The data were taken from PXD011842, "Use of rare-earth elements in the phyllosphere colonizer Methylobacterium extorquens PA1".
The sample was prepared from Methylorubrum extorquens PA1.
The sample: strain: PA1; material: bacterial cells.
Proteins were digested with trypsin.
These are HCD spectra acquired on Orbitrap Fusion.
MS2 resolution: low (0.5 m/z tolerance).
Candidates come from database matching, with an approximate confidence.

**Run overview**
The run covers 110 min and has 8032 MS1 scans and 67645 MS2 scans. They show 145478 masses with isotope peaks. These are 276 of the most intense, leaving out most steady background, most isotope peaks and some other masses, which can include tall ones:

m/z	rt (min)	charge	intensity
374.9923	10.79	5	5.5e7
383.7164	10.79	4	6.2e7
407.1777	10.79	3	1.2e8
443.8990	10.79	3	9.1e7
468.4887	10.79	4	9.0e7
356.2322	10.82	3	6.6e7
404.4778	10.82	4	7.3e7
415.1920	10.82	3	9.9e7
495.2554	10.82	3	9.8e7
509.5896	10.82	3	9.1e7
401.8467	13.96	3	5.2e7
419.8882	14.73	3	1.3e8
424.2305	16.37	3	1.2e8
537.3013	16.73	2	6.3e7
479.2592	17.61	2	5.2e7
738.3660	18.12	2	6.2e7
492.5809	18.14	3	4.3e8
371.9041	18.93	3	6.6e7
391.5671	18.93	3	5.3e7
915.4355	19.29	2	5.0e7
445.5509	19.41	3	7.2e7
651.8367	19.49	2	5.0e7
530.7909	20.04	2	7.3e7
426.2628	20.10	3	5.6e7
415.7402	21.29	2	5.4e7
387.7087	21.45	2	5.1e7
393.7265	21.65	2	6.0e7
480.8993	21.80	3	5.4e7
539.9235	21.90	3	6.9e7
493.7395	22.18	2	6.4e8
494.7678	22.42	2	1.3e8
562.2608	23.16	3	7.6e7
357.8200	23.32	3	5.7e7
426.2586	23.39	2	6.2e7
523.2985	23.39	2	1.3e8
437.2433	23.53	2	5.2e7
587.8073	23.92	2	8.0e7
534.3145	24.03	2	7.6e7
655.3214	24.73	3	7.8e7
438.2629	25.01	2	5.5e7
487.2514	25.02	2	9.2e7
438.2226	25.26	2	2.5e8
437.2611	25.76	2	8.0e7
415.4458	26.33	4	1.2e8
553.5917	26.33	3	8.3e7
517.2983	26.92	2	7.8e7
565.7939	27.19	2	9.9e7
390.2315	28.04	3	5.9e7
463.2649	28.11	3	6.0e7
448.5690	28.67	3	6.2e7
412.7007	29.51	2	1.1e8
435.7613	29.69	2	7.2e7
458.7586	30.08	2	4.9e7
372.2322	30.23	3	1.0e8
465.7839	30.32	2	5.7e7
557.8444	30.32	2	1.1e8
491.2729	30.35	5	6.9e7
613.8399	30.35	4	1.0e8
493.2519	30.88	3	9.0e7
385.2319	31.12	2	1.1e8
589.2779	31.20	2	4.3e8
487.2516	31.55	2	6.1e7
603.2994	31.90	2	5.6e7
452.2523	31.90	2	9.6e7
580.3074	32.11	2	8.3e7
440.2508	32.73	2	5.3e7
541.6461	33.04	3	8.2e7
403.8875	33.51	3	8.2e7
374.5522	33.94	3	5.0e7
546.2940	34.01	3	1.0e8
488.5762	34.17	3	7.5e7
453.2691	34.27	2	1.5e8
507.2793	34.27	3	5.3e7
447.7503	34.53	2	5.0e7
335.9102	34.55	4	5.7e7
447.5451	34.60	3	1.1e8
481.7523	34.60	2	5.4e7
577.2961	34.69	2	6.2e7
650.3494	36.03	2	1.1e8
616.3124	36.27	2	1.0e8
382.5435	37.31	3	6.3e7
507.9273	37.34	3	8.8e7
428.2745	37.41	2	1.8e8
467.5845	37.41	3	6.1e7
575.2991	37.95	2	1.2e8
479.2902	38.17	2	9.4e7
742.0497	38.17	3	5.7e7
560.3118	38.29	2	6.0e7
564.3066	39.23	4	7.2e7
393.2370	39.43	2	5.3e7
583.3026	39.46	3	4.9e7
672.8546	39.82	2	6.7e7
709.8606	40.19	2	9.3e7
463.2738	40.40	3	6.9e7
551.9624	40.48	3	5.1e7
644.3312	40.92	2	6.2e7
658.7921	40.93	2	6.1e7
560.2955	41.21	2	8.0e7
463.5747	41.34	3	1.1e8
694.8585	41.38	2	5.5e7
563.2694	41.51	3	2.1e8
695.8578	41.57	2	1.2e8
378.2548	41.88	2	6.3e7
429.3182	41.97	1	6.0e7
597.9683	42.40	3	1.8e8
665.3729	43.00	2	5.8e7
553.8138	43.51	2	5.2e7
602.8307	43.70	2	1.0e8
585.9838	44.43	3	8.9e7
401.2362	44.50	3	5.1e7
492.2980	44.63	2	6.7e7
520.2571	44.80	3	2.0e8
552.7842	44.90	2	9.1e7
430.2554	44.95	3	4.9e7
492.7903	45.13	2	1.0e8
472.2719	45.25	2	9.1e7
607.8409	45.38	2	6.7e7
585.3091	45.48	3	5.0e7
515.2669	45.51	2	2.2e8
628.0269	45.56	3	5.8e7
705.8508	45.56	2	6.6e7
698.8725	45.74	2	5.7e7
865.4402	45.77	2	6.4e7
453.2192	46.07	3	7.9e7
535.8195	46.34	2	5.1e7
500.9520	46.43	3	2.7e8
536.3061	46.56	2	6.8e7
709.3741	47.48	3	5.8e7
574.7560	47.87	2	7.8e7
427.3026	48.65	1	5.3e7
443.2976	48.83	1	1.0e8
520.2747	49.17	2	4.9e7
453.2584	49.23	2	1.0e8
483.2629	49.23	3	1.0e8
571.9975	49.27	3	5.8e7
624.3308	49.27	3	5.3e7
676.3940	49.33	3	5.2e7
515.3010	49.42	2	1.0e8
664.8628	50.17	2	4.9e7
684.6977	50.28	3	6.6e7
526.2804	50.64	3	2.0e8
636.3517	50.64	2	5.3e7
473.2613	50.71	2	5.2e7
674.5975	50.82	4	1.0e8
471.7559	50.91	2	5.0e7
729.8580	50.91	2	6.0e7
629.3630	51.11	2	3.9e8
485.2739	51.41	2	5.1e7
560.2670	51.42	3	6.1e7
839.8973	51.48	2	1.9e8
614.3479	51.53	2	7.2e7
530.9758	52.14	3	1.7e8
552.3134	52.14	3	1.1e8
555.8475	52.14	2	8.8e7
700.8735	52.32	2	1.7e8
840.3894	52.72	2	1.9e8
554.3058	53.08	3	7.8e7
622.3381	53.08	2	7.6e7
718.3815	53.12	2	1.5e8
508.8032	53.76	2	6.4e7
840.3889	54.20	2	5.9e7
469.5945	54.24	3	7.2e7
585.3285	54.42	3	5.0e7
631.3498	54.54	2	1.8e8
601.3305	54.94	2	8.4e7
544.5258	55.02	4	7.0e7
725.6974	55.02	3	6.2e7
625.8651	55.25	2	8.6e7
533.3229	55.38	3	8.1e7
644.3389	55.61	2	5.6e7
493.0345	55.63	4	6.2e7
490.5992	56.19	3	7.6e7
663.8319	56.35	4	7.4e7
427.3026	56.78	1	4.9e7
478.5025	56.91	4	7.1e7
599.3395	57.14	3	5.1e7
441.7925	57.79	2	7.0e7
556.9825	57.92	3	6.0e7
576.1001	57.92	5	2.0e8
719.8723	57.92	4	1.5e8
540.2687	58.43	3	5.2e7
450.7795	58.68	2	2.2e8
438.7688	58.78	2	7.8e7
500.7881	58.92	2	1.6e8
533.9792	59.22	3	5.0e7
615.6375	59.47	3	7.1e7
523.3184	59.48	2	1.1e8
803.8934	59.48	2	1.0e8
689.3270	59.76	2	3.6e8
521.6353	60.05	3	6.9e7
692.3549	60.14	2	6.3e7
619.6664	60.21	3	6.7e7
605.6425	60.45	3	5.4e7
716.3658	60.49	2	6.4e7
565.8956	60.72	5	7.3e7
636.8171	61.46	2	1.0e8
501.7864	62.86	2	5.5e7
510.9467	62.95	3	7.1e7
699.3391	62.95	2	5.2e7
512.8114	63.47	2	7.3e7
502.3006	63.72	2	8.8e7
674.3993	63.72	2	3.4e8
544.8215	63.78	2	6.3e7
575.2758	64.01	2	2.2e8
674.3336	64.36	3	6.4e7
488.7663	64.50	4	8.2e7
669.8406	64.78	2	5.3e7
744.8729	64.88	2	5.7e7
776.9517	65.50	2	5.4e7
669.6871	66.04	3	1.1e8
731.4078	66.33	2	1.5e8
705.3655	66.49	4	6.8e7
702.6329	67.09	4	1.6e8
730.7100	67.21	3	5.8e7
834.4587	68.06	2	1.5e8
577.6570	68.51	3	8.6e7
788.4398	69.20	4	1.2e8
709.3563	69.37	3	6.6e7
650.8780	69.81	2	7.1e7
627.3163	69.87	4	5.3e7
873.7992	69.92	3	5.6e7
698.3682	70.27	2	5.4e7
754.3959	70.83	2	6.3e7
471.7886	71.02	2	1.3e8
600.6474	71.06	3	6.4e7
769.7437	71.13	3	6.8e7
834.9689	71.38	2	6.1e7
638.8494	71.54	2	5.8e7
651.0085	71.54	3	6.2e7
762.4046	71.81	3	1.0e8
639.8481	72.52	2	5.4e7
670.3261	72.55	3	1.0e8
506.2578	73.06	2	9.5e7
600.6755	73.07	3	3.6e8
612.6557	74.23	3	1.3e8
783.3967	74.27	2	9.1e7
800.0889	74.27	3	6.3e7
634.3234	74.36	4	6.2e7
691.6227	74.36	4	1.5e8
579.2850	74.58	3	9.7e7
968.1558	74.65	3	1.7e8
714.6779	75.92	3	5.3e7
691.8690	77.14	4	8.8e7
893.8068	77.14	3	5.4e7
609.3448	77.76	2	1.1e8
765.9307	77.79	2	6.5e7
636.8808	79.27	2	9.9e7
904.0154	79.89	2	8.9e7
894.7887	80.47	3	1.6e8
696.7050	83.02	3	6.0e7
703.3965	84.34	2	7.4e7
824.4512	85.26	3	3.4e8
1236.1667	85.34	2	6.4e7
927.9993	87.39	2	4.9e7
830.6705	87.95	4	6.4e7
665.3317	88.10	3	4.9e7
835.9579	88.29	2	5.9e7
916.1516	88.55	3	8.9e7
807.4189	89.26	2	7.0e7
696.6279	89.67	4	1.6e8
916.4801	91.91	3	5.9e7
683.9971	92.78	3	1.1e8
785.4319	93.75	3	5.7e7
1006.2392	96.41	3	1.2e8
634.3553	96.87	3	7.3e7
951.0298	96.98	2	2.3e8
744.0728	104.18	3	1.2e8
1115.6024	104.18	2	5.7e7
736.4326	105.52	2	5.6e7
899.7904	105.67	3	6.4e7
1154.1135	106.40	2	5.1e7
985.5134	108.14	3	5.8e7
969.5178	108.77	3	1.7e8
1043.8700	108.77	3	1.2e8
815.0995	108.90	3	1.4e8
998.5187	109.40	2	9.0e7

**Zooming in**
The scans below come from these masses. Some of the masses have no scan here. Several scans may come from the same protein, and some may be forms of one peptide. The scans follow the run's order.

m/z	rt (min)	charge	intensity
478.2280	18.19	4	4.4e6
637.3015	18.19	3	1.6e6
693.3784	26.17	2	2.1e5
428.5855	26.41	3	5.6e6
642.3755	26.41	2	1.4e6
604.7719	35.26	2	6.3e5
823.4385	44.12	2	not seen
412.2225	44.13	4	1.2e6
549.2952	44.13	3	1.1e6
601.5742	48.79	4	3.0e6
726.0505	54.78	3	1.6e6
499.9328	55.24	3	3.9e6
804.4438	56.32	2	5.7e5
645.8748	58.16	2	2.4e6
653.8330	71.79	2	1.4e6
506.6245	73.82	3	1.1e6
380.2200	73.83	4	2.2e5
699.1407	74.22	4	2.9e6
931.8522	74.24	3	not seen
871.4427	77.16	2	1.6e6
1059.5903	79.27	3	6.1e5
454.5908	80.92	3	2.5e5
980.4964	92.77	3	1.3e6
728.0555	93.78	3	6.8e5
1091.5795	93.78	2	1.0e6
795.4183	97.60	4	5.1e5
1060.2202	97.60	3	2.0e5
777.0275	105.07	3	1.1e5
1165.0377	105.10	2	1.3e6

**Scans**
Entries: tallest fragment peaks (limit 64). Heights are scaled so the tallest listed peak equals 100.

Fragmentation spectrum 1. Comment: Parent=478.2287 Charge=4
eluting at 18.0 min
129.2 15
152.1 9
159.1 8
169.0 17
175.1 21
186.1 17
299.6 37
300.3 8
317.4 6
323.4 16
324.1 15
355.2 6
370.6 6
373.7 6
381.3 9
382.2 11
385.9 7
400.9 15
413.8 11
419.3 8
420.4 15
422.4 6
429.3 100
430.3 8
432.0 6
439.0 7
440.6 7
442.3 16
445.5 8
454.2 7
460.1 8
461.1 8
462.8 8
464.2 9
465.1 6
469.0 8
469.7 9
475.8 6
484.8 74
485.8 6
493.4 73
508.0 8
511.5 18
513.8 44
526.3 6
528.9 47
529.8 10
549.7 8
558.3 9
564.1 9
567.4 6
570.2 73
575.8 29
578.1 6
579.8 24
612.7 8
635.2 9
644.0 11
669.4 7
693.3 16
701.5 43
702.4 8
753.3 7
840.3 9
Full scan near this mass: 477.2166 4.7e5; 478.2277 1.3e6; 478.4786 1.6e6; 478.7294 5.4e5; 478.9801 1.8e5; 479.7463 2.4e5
Proposed peptide: GQWHDETAQGSDRPVAR
Confidence in the match: 99%
Peak identities: y8^2 (429.3); y9^2 (493.4); y10^2 (528.9); y14^3 (513.8); y13^2 (701.5); y5^2 (299.6); y15^3 (575.8); y1 (175.1); b2-17 (169.0); b2 (186.1); y4 (442.3); y7^2 (400.9); y12^2 (644.0); imm(W) (159.1); b6 (753.3); b8-18^2 (454.2); b3-17 (355.2)

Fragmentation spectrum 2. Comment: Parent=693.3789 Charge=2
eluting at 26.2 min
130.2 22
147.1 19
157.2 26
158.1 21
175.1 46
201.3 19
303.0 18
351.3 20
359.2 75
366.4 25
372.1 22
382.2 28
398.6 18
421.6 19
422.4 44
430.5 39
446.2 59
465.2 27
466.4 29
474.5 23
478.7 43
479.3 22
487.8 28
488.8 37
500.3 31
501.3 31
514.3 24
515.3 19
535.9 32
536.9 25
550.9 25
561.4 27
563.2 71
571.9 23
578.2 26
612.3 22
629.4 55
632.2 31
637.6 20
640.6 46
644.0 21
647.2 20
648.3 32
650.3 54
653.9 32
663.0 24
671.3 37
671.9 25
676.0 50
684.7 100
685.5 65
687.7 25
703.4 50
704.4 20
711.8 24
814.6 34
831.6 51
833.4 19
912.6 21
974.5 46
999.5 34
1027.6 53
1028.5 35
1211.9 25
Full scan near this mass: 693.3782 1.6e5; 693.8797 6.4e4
Proposed peptide: RTVAAVQGEDALR
Confidence in the match: 90%
Peak identities: p-18^2 (684.7); y3 (359.2); b10 (1027.6); y1 (175.1); b10 isotope (1028.5); y1-18 (157.2); b10^2 (514.3); y4 (474.5); b9 (912.6)

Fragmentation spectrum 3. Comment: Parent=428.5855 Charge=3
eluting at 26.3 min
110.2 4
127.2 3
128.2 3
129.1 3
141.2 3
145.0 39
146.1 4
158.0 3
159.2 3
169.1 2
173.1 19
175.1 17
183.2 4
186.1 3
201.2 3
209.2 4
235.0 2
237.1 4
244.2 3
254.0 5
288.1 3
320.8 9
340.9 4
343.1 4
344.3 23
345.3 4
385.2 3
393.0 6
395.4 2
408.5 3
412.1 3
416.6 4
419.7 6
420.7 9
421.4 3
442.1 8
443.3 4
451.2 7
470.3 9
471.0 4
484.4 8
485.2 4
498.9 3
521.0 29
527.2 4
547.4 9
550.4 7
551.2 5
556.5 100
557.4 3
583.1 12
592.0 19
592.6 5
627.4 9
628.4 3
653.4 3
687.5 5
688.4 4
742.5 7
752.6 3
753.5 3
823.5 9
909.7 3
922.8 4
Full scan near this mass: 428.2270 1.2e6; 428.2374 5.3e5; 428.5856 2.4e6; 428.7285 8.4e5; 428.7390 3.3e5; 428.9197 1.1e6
Proposed peptide: TAATVAERPVLR
Confidence in the match: 99%
Peak identities: y10^2 (556.5); a2 (145.0); y9^2 (521.0); y11^2 (592.0); b2 (173.1); y1 (175.1); y11-18^2 (583.1); y7-17 (823.5); y7^2 (420.7); y8^2 (470.3); y5^2 (320.8); y4 (484.4); y6^2 (385.2); y2 (288.1); b3 (244.2); b10^2 (498.9)

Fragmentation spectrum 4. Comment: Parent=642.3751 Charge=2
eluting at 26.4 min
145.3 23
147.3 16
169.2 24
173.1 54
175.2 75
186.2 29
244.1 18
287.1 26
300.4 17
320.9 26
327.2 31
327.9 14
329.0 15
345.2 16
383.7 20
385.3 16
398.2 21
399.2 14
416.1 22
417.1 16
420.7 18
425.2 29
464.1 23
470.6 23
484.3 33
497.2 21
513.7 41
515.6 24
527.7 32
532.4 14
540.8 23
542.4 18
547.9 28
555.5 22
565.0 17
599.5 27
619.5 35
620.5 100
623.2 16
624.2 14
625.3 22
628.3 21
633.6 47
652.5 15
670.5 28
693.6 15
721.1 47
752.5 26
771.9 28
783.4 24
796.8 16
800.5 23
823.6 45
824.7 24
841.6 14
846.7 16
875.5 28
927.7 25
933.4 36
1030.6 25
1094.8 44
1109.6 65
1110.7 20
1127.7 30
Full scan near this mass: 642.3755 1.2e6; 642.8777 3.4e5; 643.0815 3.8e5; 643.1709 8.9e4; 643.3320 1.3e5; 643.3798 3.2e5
The same neutral mass as scan 3, at another charge and at about the same time. The peaks in common include scan 3's b2, b3, y1, y4, y6^2, y7^2 and y8^2.
Proposed peptide: TAATVAERPVLR
Confidence in the match: 99%
Peak identities: y1 (175.2); b11 (1109.6); b2 (173.1); p-18^2 (633.6); y4 (484.3); b4-18 (327.2); b8-17 (783.4); y8^2 (470.6); b8 (800.5); a5 (416.1); b6-18 (497.2); b11 isotope (1110.7); y7^2 (420.7); b3 (244.1); b4 (345.2); y6^2 (385.3)

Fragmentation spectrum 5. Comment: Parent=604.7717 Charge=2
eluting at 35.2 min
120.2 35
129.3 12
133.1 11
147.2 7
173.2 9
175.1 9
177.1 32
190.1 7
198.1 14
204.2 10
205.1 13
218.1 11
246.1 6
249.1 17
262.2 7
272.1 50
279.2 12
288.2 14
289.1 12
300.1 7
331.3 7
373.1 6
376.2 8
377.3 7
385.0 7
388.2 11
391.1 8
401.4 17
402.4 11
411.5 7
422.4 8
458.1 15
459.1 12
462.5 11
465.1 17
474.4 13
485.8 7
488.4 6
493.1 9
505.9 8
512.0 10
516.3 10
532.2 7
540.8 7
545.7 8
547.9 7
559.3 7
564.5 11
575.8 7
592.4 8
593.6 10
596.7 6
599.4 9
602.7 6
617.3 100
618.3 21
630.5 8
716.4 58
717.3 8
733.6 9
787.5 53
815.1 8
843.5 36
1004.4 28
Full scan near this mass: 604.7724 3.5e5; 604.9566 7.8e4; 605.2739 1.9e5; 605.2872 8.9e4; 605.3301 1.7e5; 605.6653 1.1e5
Proposed peptide: GFGC(+57.02)AVTDEPR
Confidence in the match: 99%
Peak identities: y5 (617.3); y6 (716.4); y7 (787.5); y2 (272.1); imm(F) (120.2); a2 (177.1); y9 (1004.4); y5 isotope (618.3); y3 (401.4); b2 (205.1); y8^2 (474.4); y4 (516.3); y1 (175.1); b5 (493.1); y5-18 (599.4); b6 (592.4); b4 (422.4); y6 isotope (717.3); b3 (262.2)

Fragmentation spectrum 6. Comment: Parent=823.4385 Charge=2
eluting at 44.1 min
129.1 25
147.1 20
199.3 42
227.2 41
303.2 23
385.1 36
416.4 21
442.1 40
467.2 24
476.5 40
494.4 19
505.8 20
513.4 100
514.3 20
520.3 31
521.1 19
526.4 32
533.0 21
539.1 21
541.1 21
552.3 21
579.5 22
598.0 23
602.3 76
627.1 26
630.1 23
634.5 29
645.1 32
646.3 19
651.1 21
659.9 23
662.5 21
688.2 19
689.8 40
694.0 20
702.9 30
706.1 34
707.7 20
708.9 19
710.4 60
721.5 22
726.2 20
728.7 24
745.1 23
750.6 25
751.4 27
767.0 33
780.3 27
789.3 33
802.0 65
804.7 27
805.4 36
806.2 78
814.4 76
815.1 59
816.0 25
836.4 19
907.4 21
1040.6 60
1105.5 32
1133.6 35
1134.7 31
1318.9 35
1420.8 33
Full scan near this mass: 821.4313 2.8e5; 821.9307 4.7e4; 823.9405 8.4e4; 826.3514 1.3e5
Proposed peptide: LLTDYGFEGHPLRK
Confidence in the match: 99%
Peak identities: y4 (513.4); p-18^2 (814.4); y10^2 (602.3); y12^2 (710.4); y9 (1040.6); a2 (199.3); b2 (227.2); b10 (1133.6); y13^2 (767.0); b10 isotope (1134.7); b13^2 (750.6); y1-18 (129.1); y11^2 (659.9); y2 (303.2); y11-18^2 (651.1); y3 (416.4); y6 (707.7); y1 (147.1); y4 isotope (514.3); y7 (836.4)

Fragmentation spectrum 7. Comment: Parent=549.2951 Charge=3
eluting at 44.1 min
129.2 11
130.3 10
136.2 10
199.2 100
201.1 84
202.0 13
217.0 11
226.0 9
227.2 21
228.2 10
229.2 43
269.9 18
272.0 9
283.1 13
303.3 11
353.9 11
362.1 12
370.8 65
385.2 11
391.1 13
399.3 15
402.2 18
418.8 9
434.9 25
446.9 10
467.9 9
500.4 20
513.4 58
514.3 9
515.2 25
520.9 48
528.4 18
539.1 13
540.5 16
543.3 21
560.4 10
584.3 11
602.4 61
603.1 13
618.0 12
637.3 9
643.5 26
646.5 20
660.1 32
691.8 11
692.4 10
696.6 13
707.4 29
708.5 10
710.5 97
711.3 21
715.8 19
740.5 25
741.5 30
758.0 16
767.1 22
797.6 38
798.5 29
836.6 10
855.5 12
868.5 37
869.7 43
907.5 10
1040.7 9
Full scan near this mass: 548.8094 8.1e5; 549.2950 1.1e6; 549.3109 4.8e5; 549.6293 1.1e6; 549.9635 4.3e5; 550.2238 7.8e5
Same neutral mass as scan 6, in a different charge state and at about the same time. The peaks in common include scan 6's y4, y6, y7, y9, y10^2, y11^2, y12^2 and y13^2.
Proposed peptide: LLTDYGFEGHPLRK
Confidence in the match: 99%
Peak identities: a2 (199.2); y12^2 (710.5); y10^2 (602.4); y4 (513.4); y9^2 (520.9); y11^2 (660.1); b13-18^2 (741.5); y6 (707.4); y13^2 (767.1); b2 (227.2); y10^3 (402.2); y3-17 (399.3); y1-18 (129.2); y2 (303.3); y7 (836.6); imm(Y) (136.2); y6 isotope (708.5); y7^2 (418.8); y9 (1040.7); y4 isotope (514.3)

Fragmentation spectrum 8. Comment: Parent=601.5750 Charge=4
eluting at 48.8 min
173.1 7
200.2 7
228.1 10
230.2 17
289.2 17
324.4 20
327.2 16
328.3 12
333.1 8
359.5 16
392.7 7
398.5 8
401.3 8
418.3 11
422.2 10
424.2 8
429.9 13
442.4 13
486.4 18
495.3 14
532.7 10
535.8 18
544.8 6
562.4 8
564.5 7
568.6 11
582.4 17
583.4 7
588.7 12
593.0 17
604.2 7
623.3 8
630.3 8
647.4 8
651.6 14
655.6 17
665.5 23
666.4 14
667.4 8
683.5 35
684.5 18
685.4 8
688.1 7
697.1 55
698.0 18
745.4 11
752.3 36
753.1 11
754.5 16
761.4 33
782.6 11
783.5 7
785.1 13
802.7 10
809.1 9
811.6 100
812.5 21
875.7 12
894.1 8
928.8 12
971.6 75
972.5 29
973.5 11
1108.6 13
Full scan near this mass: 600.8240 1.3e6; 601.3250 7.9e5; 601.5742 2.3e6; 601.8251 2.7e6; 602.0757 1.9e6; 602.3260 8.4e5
Proposed peptide: ARVPASTVTQGNLHPETLIEGGR
Confidence in the match: 99%
Peak identities: y15^2 (811.6); y9 (971.6); y13^2 (697.1); b7 (683.5); y14^2 (761.4); y9 isotope (972.5); b7-18 (665.5); b7 isotope (684.5); y9^2 (486.4); y3 (289.2); b6 (582.4); b3 (327.2); a8 (754.5); b5 (495.3); y10 (1108.6); b9^2 (442.4); b8 (782.6); y7 (745.4); y4 (418.3); b2 (228.1); y4-17 (401.3); b4 (424.2); y13-18^2 (688.1); b6 isotope (583.4); a2 (200.2); b8 isotope (783.5)

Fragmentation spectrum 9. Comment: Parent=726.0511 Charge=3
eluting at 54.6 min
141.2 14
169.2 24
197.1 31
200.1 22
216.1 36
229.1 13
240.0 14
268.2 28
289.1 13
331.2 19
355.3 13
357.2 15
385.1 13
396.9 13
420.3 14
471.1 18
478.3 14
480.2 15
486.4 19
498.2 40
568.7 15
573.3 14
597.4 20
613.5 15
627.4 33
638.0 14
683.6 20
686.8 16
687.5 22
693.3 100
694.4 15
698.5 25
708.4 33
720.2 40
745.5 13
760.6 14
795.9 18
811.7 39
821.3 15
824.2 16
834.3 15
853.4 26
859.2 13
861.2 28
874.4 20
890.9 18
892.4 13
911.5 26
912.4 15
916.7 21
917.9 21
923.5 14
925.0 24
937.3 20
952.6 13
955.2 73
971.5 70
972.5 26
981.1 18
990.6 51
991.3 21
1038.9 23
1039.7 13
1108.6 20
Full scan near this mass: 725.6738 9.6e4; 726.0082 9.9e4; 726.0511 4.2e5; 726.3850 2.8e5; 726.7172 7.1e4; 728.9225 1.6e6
Compared with scan 8, the neutral mass is about 227.14 Da lighter. The peaks in common include that scan's y3, y7, y9, y9^2, y10 and y15^2. Moved by the same mass: scan 8's b4 to 197.1 (b2 here), b5 to 268.2 (b3 here), b6 to 355.3 (b4 here).
Proposed peptide: VPASTVTQGNLHPETLIEGGR
Confidence in the match: 99%
Peak identities: y20^3 (693.3); y18^2 (955.2); y9 (971.5); y19^2 (990.6); p-18^3 (720.2); y15^2 (811.7); b2 (197.1); y16^2 (861.2); b3 (268.2); y17^2 (911.5); y9 isotope (972.5); a2 (169.2); y20^2 (1038.9); y10 (1108.6); y8 (874.4); y9^2 (486.4); b10^2 (478.3); y3 (289.1); b4 (355.3); y7 (745.5)

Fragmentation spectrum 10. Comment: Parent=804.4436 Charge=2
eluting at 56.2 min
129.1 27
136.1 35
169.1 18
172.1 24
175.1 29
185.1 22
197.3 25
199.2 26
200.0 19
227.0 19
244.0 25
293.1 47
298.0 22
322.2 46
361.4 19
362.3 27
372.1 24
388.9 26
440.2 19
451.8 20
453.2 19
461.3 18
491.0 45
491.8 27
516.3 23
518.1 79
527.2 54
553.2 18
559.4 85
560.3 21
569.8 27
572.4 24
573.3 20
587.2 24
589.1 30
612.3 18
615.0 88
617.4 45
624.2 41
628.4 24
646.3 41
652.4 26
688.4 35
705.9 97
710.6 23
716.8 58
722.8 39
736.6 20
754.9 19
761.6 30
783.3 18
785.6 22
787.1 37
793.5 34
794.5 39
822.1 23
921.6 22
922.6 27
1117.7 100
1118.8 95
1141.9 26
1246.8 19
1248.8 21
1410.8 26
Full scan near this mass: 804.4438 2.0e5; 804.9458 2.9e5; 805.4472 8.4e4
Proposed peptide: VVYEPVKLTQEFR
Confidence in the match: 99%
Peak identities: y9 (1117.7); y9^2 (559.4); y2 (322.2); b4 (491.0); y10^2 (624.2); imm(Y) (136.1); y6 (793.5); y1 (175.1); b3 (362.3); b2 (199.2); y7 (921.6); y10 (1246.8); y12^2 (754.9); y7^2 (461.3)

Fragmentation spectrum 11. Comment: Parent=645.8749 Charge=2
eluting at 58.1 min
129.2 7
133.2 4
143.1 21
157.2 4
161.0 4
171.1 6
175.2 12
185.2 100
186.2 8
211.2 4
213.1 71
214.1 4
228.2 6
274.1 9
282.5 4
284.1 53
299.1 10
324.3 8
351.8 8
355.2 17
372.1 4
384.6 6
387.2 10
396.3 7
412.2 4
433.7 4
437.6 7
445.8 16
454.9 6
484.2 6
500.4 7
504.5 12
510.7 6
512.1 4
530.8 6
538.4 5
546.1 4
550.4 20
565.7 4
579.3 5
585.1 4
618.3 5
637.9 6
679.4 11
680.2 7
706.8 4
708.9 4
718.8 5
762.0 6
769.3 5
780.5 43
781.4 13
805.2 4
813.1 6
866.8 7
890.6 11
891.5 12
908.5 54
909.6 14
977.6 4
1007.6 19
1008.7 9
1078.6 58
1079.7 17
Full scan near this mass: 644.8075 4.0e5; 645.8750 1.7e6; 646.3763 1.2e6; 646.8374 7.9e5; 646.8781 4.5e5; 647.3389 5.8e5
Proposed peptide: LVAVQTEYLVR
Confidence in the match: 99%
Peak identities: a2 (185.2); b2 (213.1); y9 (1078.6); y7 (908.5); b3 (284.1); y6 (780.5); y4 (550.4); y8 (1007.6); y9 isotope (1079.7); y7-18^2 (445.8); y7 isotope (909.6); y6 isotope (781.4); y8^2 (504.5); y7-17 (891.5); y1 (175.2); y5 (679.4); y7-18 (890.6); y3 (387.2); y2 (274.1); y8 isotope (1008.7); y7^2 (454.9); y1-18 (157.2)

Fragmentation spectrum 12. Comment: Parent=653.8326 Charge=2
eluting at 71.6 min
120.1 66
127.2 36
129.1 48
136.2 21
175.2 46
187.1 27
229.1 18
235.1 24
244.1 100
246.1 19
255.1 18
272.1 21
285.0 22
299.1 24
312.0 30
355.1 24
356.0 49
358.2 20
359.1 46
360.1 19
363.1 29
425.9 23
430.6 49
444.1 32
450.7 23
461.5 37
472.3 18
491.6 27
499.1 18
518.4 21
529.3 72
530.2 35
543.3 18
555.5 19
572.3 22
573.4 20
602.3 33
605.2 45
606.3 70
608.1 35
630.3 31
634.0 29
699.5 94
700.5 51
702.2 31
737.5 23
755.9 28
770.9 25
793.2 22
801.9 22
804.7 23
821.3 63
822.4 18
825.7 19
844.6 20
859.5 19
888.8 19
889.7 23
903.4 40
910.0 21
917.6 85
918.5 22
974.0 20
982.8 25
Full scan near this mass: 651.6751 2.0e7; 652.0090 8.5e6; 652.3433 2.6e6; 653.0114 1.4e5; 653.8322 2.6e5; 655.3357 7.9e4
Proposed peptide: GADFGC(+57.02)GLGILAR
Confidence in the match: 99%
Peak identities: b3 (244.1); y7 (699.5); y5 (529.3); imm(F) (120.1); y7 isotope (700.5); y8^2 (430.6); b2 (129.1); y1 (175.2); y3 (359.1); y2 (246.1); y8 (859.5); y4 (472.3)

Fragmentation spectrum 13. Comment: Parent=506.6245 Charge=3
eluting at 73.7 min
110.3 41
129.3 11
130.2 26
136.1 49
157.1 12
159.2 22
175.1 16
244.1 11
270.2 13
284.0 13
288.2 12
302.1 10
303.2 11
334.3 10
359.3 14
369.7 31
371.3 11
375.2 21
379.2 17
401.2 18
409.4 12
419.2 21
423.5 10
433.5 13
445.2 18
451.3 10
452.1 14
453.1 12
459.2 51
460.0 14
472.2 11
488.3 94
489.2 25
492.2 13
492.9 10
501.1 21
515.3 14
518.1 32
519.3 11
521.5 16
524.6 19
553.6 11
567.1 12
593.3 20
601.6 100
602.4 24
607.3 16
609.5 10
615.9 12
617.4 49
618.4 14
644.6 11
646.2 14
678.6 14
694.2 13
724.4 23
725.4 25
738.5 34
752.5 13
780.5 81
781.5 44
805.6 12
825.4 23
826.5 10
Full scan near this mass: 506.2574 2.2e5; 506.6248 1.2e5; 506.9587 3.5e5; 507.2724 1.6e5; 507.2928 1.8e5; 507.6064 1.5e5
Proposed peptide: RFDVVYHLLSLR
Confidence in the match: 99%
Peak identities: y5 (601.6); y4 (488.3); b6 (780.5); b7^2 (459.2); imm(Y) (136.1); b5 (617.4); b6 isotope (781.5); imm(H) (110.3); y6 (738.5); y6^2 (369.7); y4 isotope (489.2); y5 isotope (602.4); y3 (375.2); b3 (419.2); b3-18 (401.2); y1 (175.1); b5 isotope (618.4); y2-18 (270.2); y2 (288.2); b10^2 (615.9); y1-18 (157.1); y7^2 (451.3)

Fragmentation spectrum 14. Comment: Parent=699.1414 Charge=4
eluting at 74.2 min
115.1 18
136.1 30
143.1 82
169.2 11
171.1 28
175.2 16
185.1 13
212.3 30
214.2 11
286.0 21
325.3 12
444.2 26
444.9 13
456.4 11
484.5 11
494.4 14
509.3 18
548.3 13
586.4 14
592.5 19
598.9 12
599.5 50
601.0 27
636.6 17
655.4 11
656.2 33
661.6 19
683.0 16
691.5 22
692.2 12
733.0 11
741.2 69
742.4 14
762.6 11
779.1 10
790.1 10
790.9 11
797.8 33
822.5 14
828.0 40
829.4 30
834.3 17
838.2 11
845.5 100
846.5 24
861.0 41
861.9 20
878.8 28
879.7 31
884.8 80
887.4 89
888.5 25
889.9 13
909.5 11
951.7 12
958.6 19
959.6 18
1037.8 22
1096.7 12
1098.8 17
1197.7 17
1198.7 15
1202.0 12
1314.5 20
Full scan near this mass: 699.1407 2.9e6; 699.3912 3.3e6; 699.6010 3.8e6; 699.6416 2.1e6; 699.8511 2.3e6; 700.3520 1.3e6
Proposed peptide: AAAVLRPSGTLYLVANTHLPYEAPLR
Confidence in the match: 99%
Peak identities: y7 (845.5); b2 (143.1); y24^3 (884.8); y13^2 (741.2); y23^3 (861.0); y22^3 (828.0); y14^2 (797.8); y11^2 (656.2); imm(Y) (136.1); b12^2 (601.0); y7 isotope (846.5); y12^2 (691.5); y8 (958.6); a2 (115.1); y1 (175.2); y9^2 (548.3); y10^2 (598.9); b3 (214.2); y4 (456.4); b18-18^2 (909.5)

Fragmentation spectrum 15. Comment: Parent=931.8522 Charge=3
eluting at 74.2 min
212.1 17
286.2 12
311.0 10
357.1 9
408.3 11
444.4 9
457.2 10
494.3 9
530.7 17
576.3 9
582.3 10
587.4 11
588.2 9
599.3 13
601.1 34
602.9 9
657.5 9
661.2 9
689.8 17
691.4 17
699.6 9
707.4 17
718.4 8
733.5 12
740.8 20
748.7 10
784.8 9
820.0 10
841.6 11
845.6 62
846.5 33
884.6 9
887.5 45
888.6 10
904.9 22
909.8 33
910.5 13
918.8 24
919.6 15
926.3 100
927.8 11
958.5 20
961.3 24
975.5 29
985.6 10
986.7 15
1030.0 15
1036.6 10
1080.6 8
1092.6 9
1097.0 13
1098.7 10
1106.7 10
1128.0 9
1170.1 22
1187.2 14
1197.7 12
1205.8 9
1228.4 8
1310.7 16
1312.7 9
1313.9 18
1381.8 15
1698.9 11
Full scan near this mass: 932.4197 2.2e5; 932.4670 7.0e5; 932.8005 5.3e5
The same neutral mass as scan 14, in a different charge state and at about the same time. The peaks in common include that scan's b12^2, y7, y8, y12^2 and y13^2.
Proposed peptide: AAAVLRPSGTLYLVANTHLPYEAPLR
Confidence in the match: 90%
Peak identities: p-18^3 (926.3); y7 (845.6); b12^2 (601.1); b18-18^2 (909.8); y7 isotope (846.5); b19^2 (975.5); b18^2 (918.8); b22^2 (1170.1); y13^2 (740.8); y8 (958.5); b13 (1313.9); y12^2 (691.4); b14^2 (707.4); y11 (1310.7); y12 (1381.8); b15-18^2 (733.5); b17 (1698.9); b5-18 (408.3); b6 (582.3); y20^2 (1106.7); b13^2 (657.5)

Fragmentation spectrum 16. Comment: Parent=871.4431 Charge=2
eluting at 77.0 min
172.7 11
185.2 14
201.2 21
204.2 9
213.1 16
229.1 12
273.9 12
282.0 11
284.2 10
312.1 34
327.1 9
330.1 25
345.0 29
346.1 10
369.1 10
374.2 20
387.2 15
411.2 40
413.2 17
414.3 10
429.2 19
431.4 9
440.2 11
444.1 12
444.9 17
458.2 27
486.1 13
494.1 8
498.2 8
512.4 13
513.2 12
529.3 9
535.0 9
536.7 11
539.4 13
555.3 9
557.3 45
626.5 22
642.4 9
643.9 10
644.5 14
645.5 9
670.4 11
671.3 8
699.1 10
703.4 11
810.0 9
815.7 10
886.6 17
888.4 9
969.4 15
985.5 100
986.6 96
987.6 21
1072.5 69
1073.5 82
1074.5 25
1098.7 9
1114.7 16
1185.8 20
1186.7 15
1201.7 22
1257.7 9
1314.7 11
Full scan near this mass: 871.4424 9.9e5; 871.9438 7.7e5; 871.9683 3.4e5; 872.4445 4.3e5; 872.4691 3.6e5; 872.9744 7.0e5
Proposed peptide: VLSGEAISPPPAWMMR
Confidence in the match: 90%
Peak identities: y8 (985.5); y9 (1072.5); b6 (557.3); b2 (213.1); a2 (185.2); b6-18 (539.4); b7 (670.4); y7 (888.4); a7 (642.4); a6 (529.3)

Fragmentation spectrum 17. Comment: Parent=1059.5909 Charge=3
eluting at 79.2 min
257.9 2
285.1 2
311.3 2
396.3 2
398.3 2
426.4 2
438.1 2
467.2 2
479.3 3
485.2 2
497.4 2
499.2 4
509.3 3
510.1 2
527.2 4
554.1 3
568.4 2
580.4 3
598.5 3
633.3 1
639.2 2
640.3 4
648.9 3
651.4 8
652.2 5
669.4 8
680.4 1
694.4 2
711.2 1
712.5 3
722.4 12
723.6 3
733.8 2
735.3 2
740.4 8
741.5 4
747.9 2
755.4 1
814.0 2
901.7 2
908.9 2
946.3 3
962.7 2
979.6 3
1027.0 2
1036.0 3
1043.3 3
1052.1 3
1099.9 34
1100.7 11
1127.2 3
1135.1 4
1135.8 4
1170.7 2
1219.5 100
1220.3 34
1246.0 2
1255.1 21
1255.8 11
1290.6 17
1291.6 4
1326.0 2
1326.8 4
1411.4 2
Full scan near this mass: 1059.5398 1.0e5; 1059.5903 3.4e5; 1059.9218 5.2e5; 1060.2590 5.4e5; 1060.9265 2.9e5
Proposed peptide: TPASGLAAAPAAPPLPGVQAEARPAATGLLLGGGR
Confidence in the match: 90%
Peak identities: y26^2 (1219.5); y23^2 (1099.9); y27^2 (1255.1); y28^2 (1290.6); b9-18 (722.4); b8 (669.4); b9 (740.4); b8-18 (651.4); y24^2 (1135.1); b9 isotope (741.5); b6 (527.2); y20^2 (946.3); b9-18 isotope (723.6); b6-18 (509.3); b7-18 (580.4); b12 (979.6); b7 (598.5)

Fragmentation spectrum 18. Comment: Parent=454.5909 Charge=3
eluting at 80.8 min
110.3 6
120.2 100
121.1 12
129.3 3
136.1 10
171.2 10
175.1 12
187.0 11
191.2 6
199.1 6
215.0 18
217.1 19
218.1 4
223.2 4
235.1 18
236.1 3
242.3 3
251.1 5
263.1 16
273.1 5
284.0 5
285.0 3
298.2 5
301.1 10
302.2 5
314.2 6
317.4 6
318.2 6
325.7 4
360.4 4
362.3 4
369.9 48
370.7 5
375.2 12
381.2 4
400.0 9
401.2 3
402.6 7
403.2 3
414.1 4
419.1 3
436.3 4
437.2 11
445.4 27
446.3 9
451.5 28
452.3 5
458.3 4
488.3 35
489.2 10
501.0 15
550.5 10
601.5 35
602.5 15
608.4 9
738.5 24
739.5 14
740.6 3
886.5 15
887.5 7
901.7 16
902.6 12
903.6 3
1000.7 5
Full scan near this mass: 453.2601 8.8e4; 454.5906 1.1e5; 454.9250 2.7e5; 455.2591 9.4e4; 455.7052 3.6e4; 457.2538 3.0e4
Against scan 13, this peptide measures about 156.10 Da lighter. Recurring here: that scan's y1, y3, y4, y5, y6, y6^2 and y7^2. Shifted by that mass, divided by the ion's charge: that scan's b3 to 263.1 (b2 here), b7^2 to 381.2 (b6^2 here).
Proposed peptide: FDVVYHLLSLR
Confidence in the match: 99%
Peak identities: imm(F) (120.2); y6^2 (369.9); y4 (488.3); y5 (601.5); y7^2 (451.5); y6 (738.5); a2 (235.1); b2 (263.1); y5 isotope (602.5); y8^2 (501.0); y6 isotope (739.5); y1 (175.1); y3 (375.2); imm(Y) (136.1); y9^2 (550.5); y5^2 (301.1); y4 isotope (489.2); y8 (1000.7); b3 (362.3); b6^2 (381.2)

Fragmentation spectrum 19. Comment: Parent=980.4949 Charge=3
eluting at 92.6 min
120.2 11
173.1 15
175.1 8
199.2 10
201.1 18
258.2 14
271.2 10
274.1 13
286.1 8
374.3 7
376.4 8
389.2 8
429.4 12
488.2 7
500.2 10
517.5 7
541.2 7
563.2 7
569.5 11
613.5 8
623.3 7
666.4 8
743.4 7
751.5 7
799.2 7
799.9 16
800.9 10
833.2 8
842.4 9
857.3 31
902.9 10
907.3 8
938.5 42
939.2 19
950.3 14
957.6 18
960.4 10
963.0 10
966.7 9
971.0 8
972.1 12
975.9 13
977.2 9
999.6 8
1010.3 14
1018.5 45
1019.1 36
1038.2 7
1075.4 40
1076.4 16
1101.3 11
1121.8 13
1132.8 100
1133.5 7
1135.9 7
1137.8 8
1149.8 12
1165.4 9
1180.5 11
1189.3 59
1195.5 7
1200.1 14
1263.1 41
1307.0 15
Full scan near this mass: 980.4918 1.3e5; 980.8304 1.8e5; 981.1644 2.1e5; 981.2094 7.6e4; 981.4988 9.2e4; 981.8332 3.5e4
Proposed peptide: AEAGSFLDLC(+57.02)YNPAFATEVTLQPIRR
Confidence in the match: 90%
Peak identities: y19^2 (1132.8); y20^2 (1189.3); y17^2 (1018.5); y16^2 (938.5); y21^2 (1263.1); y18^2 (1075.4); y15^2 (857.3); b2 (201.1); y14^2 (799.9); a2 (173.1); b22^2 (1200.1); imm(F) (120.2); y4^2 (271.2); y21^3 (842.4); y1 (175.1); y13^2 (751.5); y4 (541.2); b6 (563.2)

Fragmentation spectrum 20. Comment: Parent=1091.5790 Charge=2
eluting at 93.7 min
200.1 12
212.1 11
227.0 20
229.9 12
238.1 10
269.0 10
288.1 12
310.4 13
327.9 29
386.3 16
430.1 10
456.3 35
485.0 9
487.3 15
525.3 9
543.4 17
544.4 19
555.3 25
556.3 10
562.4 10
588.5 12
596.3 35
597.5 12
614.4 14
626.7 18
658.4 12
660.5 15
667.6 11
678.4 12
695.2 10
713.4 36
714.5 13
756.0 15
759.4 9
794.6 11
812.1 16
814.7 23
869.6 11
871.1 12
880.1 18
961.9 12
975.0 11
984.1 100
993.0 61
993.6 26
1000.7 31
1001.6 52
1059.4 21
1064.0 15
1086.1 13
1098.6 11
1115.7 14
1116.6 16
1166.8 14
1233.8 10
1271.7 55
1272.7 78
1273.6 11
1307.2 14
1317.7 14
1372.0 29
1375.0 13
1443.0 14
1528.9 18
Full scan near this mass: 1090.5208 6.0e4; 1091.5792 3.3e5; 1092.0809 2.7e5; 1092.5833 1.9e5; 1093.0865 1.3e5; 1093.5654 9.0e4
Proposed peptide: VVPETGASAVGVDWGVDLAALR
Confidence in the match: 99%
Peak identities: y20^2 (993.0); y12 (1271.7); a8 (713.4); y9 (1000.7); a6 (555.3); y15 (1528.9); y5 (543.4); y10 (1115.7); y6 (658.4); y10-17 (1098.6); y5-18 (525.3)

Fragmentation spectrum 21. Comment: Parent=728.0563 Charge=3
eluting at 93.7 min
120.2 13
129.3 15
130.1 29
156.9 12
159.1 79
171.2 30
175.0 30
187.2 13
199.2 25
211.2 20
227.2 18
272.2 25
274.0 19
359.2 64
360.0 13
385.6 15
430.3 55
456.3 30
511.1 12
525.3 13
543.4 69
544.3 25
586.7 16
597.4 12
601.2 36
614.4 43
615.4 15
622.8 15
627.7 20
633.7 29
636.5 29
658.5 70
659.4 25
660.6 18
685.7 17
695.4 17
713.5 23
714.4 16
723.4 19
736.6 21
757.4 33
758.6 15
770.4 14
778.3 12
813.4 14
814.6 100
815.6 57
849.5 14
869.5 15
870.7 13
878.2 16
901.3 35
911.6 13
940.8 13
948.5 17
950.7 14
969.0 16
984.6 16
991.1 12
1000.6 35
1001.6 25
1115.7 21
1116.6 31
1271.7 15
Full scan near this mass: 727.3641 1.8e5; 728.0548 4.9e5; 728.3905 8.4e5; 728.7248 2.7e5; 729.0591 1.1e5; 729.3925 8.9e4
The same neutral mass as scan 20, in a different charge state and at about the same time. Shared peaks include scan 20's y5, y6, y9, y10 and y12.
Proposed peptide: VVPETGASAVGVDWGVDLAALR
Confidence in the match: 99%
Peak identities: y8 (814.6); imm(W) (159.1); y6 (658.5); y5 (543.4); y3 (359.2); y8 isotope (815.6); y4 (430.3); y9 (1000.6); y7 (757.4); y1 (175.0); a2 (171.2); y12^2 (636.5); y5 isotope (544.3); y6 isotope (659.4); b2 (199.2); y9 isotope (1001.6); b15^2 or a8 (713.5); y10 (1115.7); b8-18 (723.4); y12 (1271.7); b10 (911.6); y3 isotope (360.0); y5-18 or b12-18^2 (525.3)

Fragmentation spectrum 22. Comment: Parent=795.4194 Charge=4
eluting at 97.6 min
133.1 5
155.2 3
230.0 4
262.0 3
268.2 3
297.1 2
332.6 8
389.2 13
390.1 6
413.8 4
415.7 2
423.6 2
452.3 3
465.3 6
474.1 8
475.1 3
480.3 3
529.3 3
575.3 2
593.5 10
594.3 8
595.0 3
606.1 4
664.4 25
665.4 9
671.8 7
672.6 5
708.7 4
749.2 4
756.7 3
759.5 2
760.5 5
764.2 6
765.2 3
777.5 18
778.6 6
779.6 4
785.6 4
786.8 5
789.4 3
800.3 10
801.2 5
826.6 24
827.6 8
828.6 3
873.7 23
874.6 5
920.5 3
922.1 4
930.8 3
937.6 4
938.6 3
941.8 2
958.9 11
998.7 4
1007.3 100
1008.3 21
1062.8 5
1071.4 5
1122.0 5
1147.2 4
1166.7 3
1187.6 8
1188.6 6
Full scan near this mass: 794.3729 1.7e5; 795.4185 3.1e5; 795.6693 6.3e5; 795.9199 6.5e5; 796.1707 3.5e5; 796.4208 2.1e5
Proposed peptide: HIDNLALC(+57.02)TQPGIFSWDRLDPGSALLLR
Confidence in the match: 99%
Peak identities: y18^2 (1007.3); b6 (664.4); y8 (826.6); y15^2 (873.7); b7 (777.5); b7^2 (389.2); y17^2 (958.9); b5 (593.5); y14^2 (800.3); b6 isotope (665.4); b6^2 (332.6); y8 isotope (827.6); b7 isotope (778.6); b7-17 (760.5); y19^2 (1071.4); b8 (937.6); y8^2 (413.8); b10 (1166.7); b8-17 (920.5); b8 isotope (938.6); b4 (480.3); a4 (452.3); b7-18 (759.5)

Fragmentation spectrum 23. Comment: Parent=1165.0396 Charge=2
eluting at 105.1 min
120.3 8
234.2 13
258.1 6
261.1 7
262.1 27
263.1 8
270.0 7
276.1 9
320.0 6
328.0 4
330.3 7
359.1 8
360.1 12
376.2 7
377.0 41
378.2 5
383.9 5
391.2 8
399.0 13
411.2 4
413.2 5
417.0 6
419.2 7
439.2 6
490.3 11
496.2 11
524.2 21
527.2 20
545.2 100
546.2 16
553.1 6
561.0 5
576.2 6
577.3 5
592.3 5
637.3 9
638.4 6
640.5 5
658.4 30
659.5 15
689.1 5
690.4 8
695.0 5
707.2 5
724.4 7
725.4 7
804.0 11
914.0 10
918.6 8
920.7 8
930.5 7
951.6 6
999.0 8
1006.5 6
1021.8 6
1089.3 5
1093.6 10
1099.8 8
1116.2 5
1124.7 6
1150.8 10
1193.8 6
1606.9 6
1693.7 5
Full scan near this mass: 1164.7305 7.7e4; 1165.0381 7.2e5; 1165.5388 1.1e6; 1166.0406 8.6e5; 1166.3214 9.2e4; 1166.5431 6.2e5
Proposed peptide: NFDFLSPWEGTDYVLPGDEK
Confidence in the match: 99%
Peak identities: y5 (545.2); b3 (377.0); y6 (658.4); b2 (262.1); b4 (524.2); y5-18 (527.2); y5 isotope (546.2); y6 isotope (659.5); a2 (234.2); b3-17 (360.1); a4 (496.2); y2 (276.1); b5 (637.3); b3-18 (359.1); y3 (391.2); imm(F) (120.3); b6 (724.4); y2-18 (258.1); b3 isotope (378.2); y6-18 (640.5); b6-17 (707.2)

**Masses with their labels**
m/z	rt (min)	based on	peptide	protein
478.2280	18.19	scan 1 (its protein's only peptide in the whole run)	GQWHDETAQGSDRPVAR	DUF2188 domain-containing protein (A0A1P8QLF0) (rests on one peptide)
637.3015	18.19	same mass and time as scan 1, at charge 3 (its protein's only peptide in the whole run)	GQWHDETAQGSDRPVAR	DUF2188 domain-containing protein (A0A1P8QLF0) (rests on one peptide)
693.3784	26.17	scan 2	RTVAAVQGEDALR	nuoC
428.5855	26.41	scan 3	TAATVAERPVLR	a variant or close relative of hemE
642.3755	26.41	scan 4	TAATVAERPVLR	a variant or close relative of hemE
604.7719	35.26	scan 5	GFGC(+57.02)AVTDEPR	Class I SAM-dependent methyltransferase (A0AAX3WL78)
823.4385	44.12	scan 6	LLTDYGFEGHPLRK	nuoC
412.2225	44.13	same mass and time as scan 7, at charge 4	LLTDYGFEGHPLRK	nuoC
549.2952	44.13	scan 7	LLTDYGFEGHPLRK	nuoC
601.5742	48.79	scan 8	ARVPASTVTQGNLHPETLIEGGR	hemE
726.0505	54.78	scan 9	VPASTVTQGNLHPETLIEGGR	hemE
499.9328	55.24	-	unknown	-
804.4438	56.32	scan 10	VVYEPVKLTQEFR	nuoC
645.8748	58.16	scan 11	LVAVQTEYLVR	hemE
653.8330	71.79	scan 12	GADFGC(+57.02)GLGILAR	Class I SAM-dependent methyltransferase (A0AAX3WL78)
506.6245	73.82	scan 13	RFDVVYHLLSLR	nuoC
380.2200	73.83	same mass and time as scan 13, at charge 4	RFDVVYHLLSLR	nuoC
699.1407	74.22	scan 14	AAAVLRPSGTLYLVANTHLPYEAPLR	Class I SAM-dependent methyltransferase (A0AAX3WL78)
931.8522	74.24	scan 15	AAAVLRPSGTLYLVANTHLPYEAPLR	Class I SAM-dependent methyltransferase (A0AAX3WL78)
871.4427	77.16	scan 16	VLSGEAISPPPAWMMR	hemE
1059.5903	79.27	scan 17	TPASGLAAAPAAPPLPGVQAEARPAATGLLLGGGR	Trypsin-like peptidase domain-containing protein (A0AAX3WMR2)
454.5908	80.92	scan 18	FDVVYHLLSLR	nuoC
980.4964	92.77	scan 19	AEAGSFLDLC(+57.02)YNPAFATEVTLQPIRR	hemE
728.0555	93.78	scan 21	VVPETGASAVGVDWGVDLAALR	hemE
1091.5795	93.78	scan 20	VVPETGASAVGVDWGVDLAALR	hemE
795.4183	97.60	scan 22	HIDNLALC(+57.02)TQPGIFSWDRLDPGSALLLR	Class I SAM-dependent methyltransferase (A0AAX3WL78)
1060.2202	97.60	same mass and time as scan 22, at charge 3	HIDNLALC(+57.02)TQPGIFSWDRLDPGSALLLR	Class I SAM-dependent methyltransferase (A0AAX3WL78)
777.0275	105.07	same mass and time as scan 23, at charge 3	NFDFLSPWEGTDYVLPGDEK	nuoC
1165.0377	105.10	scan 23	NFDFLSPWEGTDYVLPGDEK	nuoC

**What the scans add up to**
- Scans 2, 6, 7, 10, 13, 18 and 23: 6 peptides of NADH-quinone oxidoreductase subunit C (nuoC, A9W1N1, Methylorubrum extorquens). These scans cover residues 13-25, 90-101, 152-165 and 184-216 of its 219 residues.
- Scans 3, 4, 8, 9, 11, 16, 19, 20 and 21: 7 peptides of Uroporphyrinogen decarboxylase (hemE, A0AAX3WLZ1, Methylorubrum extorquens) or of its close relatives.
- Scans 5, 12, 14, 15 and 22: 4 peptides of Class I SAM-dependent methyltransferase (KEC54_12840, A0AAX3WL78, Methylorubrum extorquens). These scans cover residues 98-108, 136-163, 172-184 and 261-286 of its 308 residues.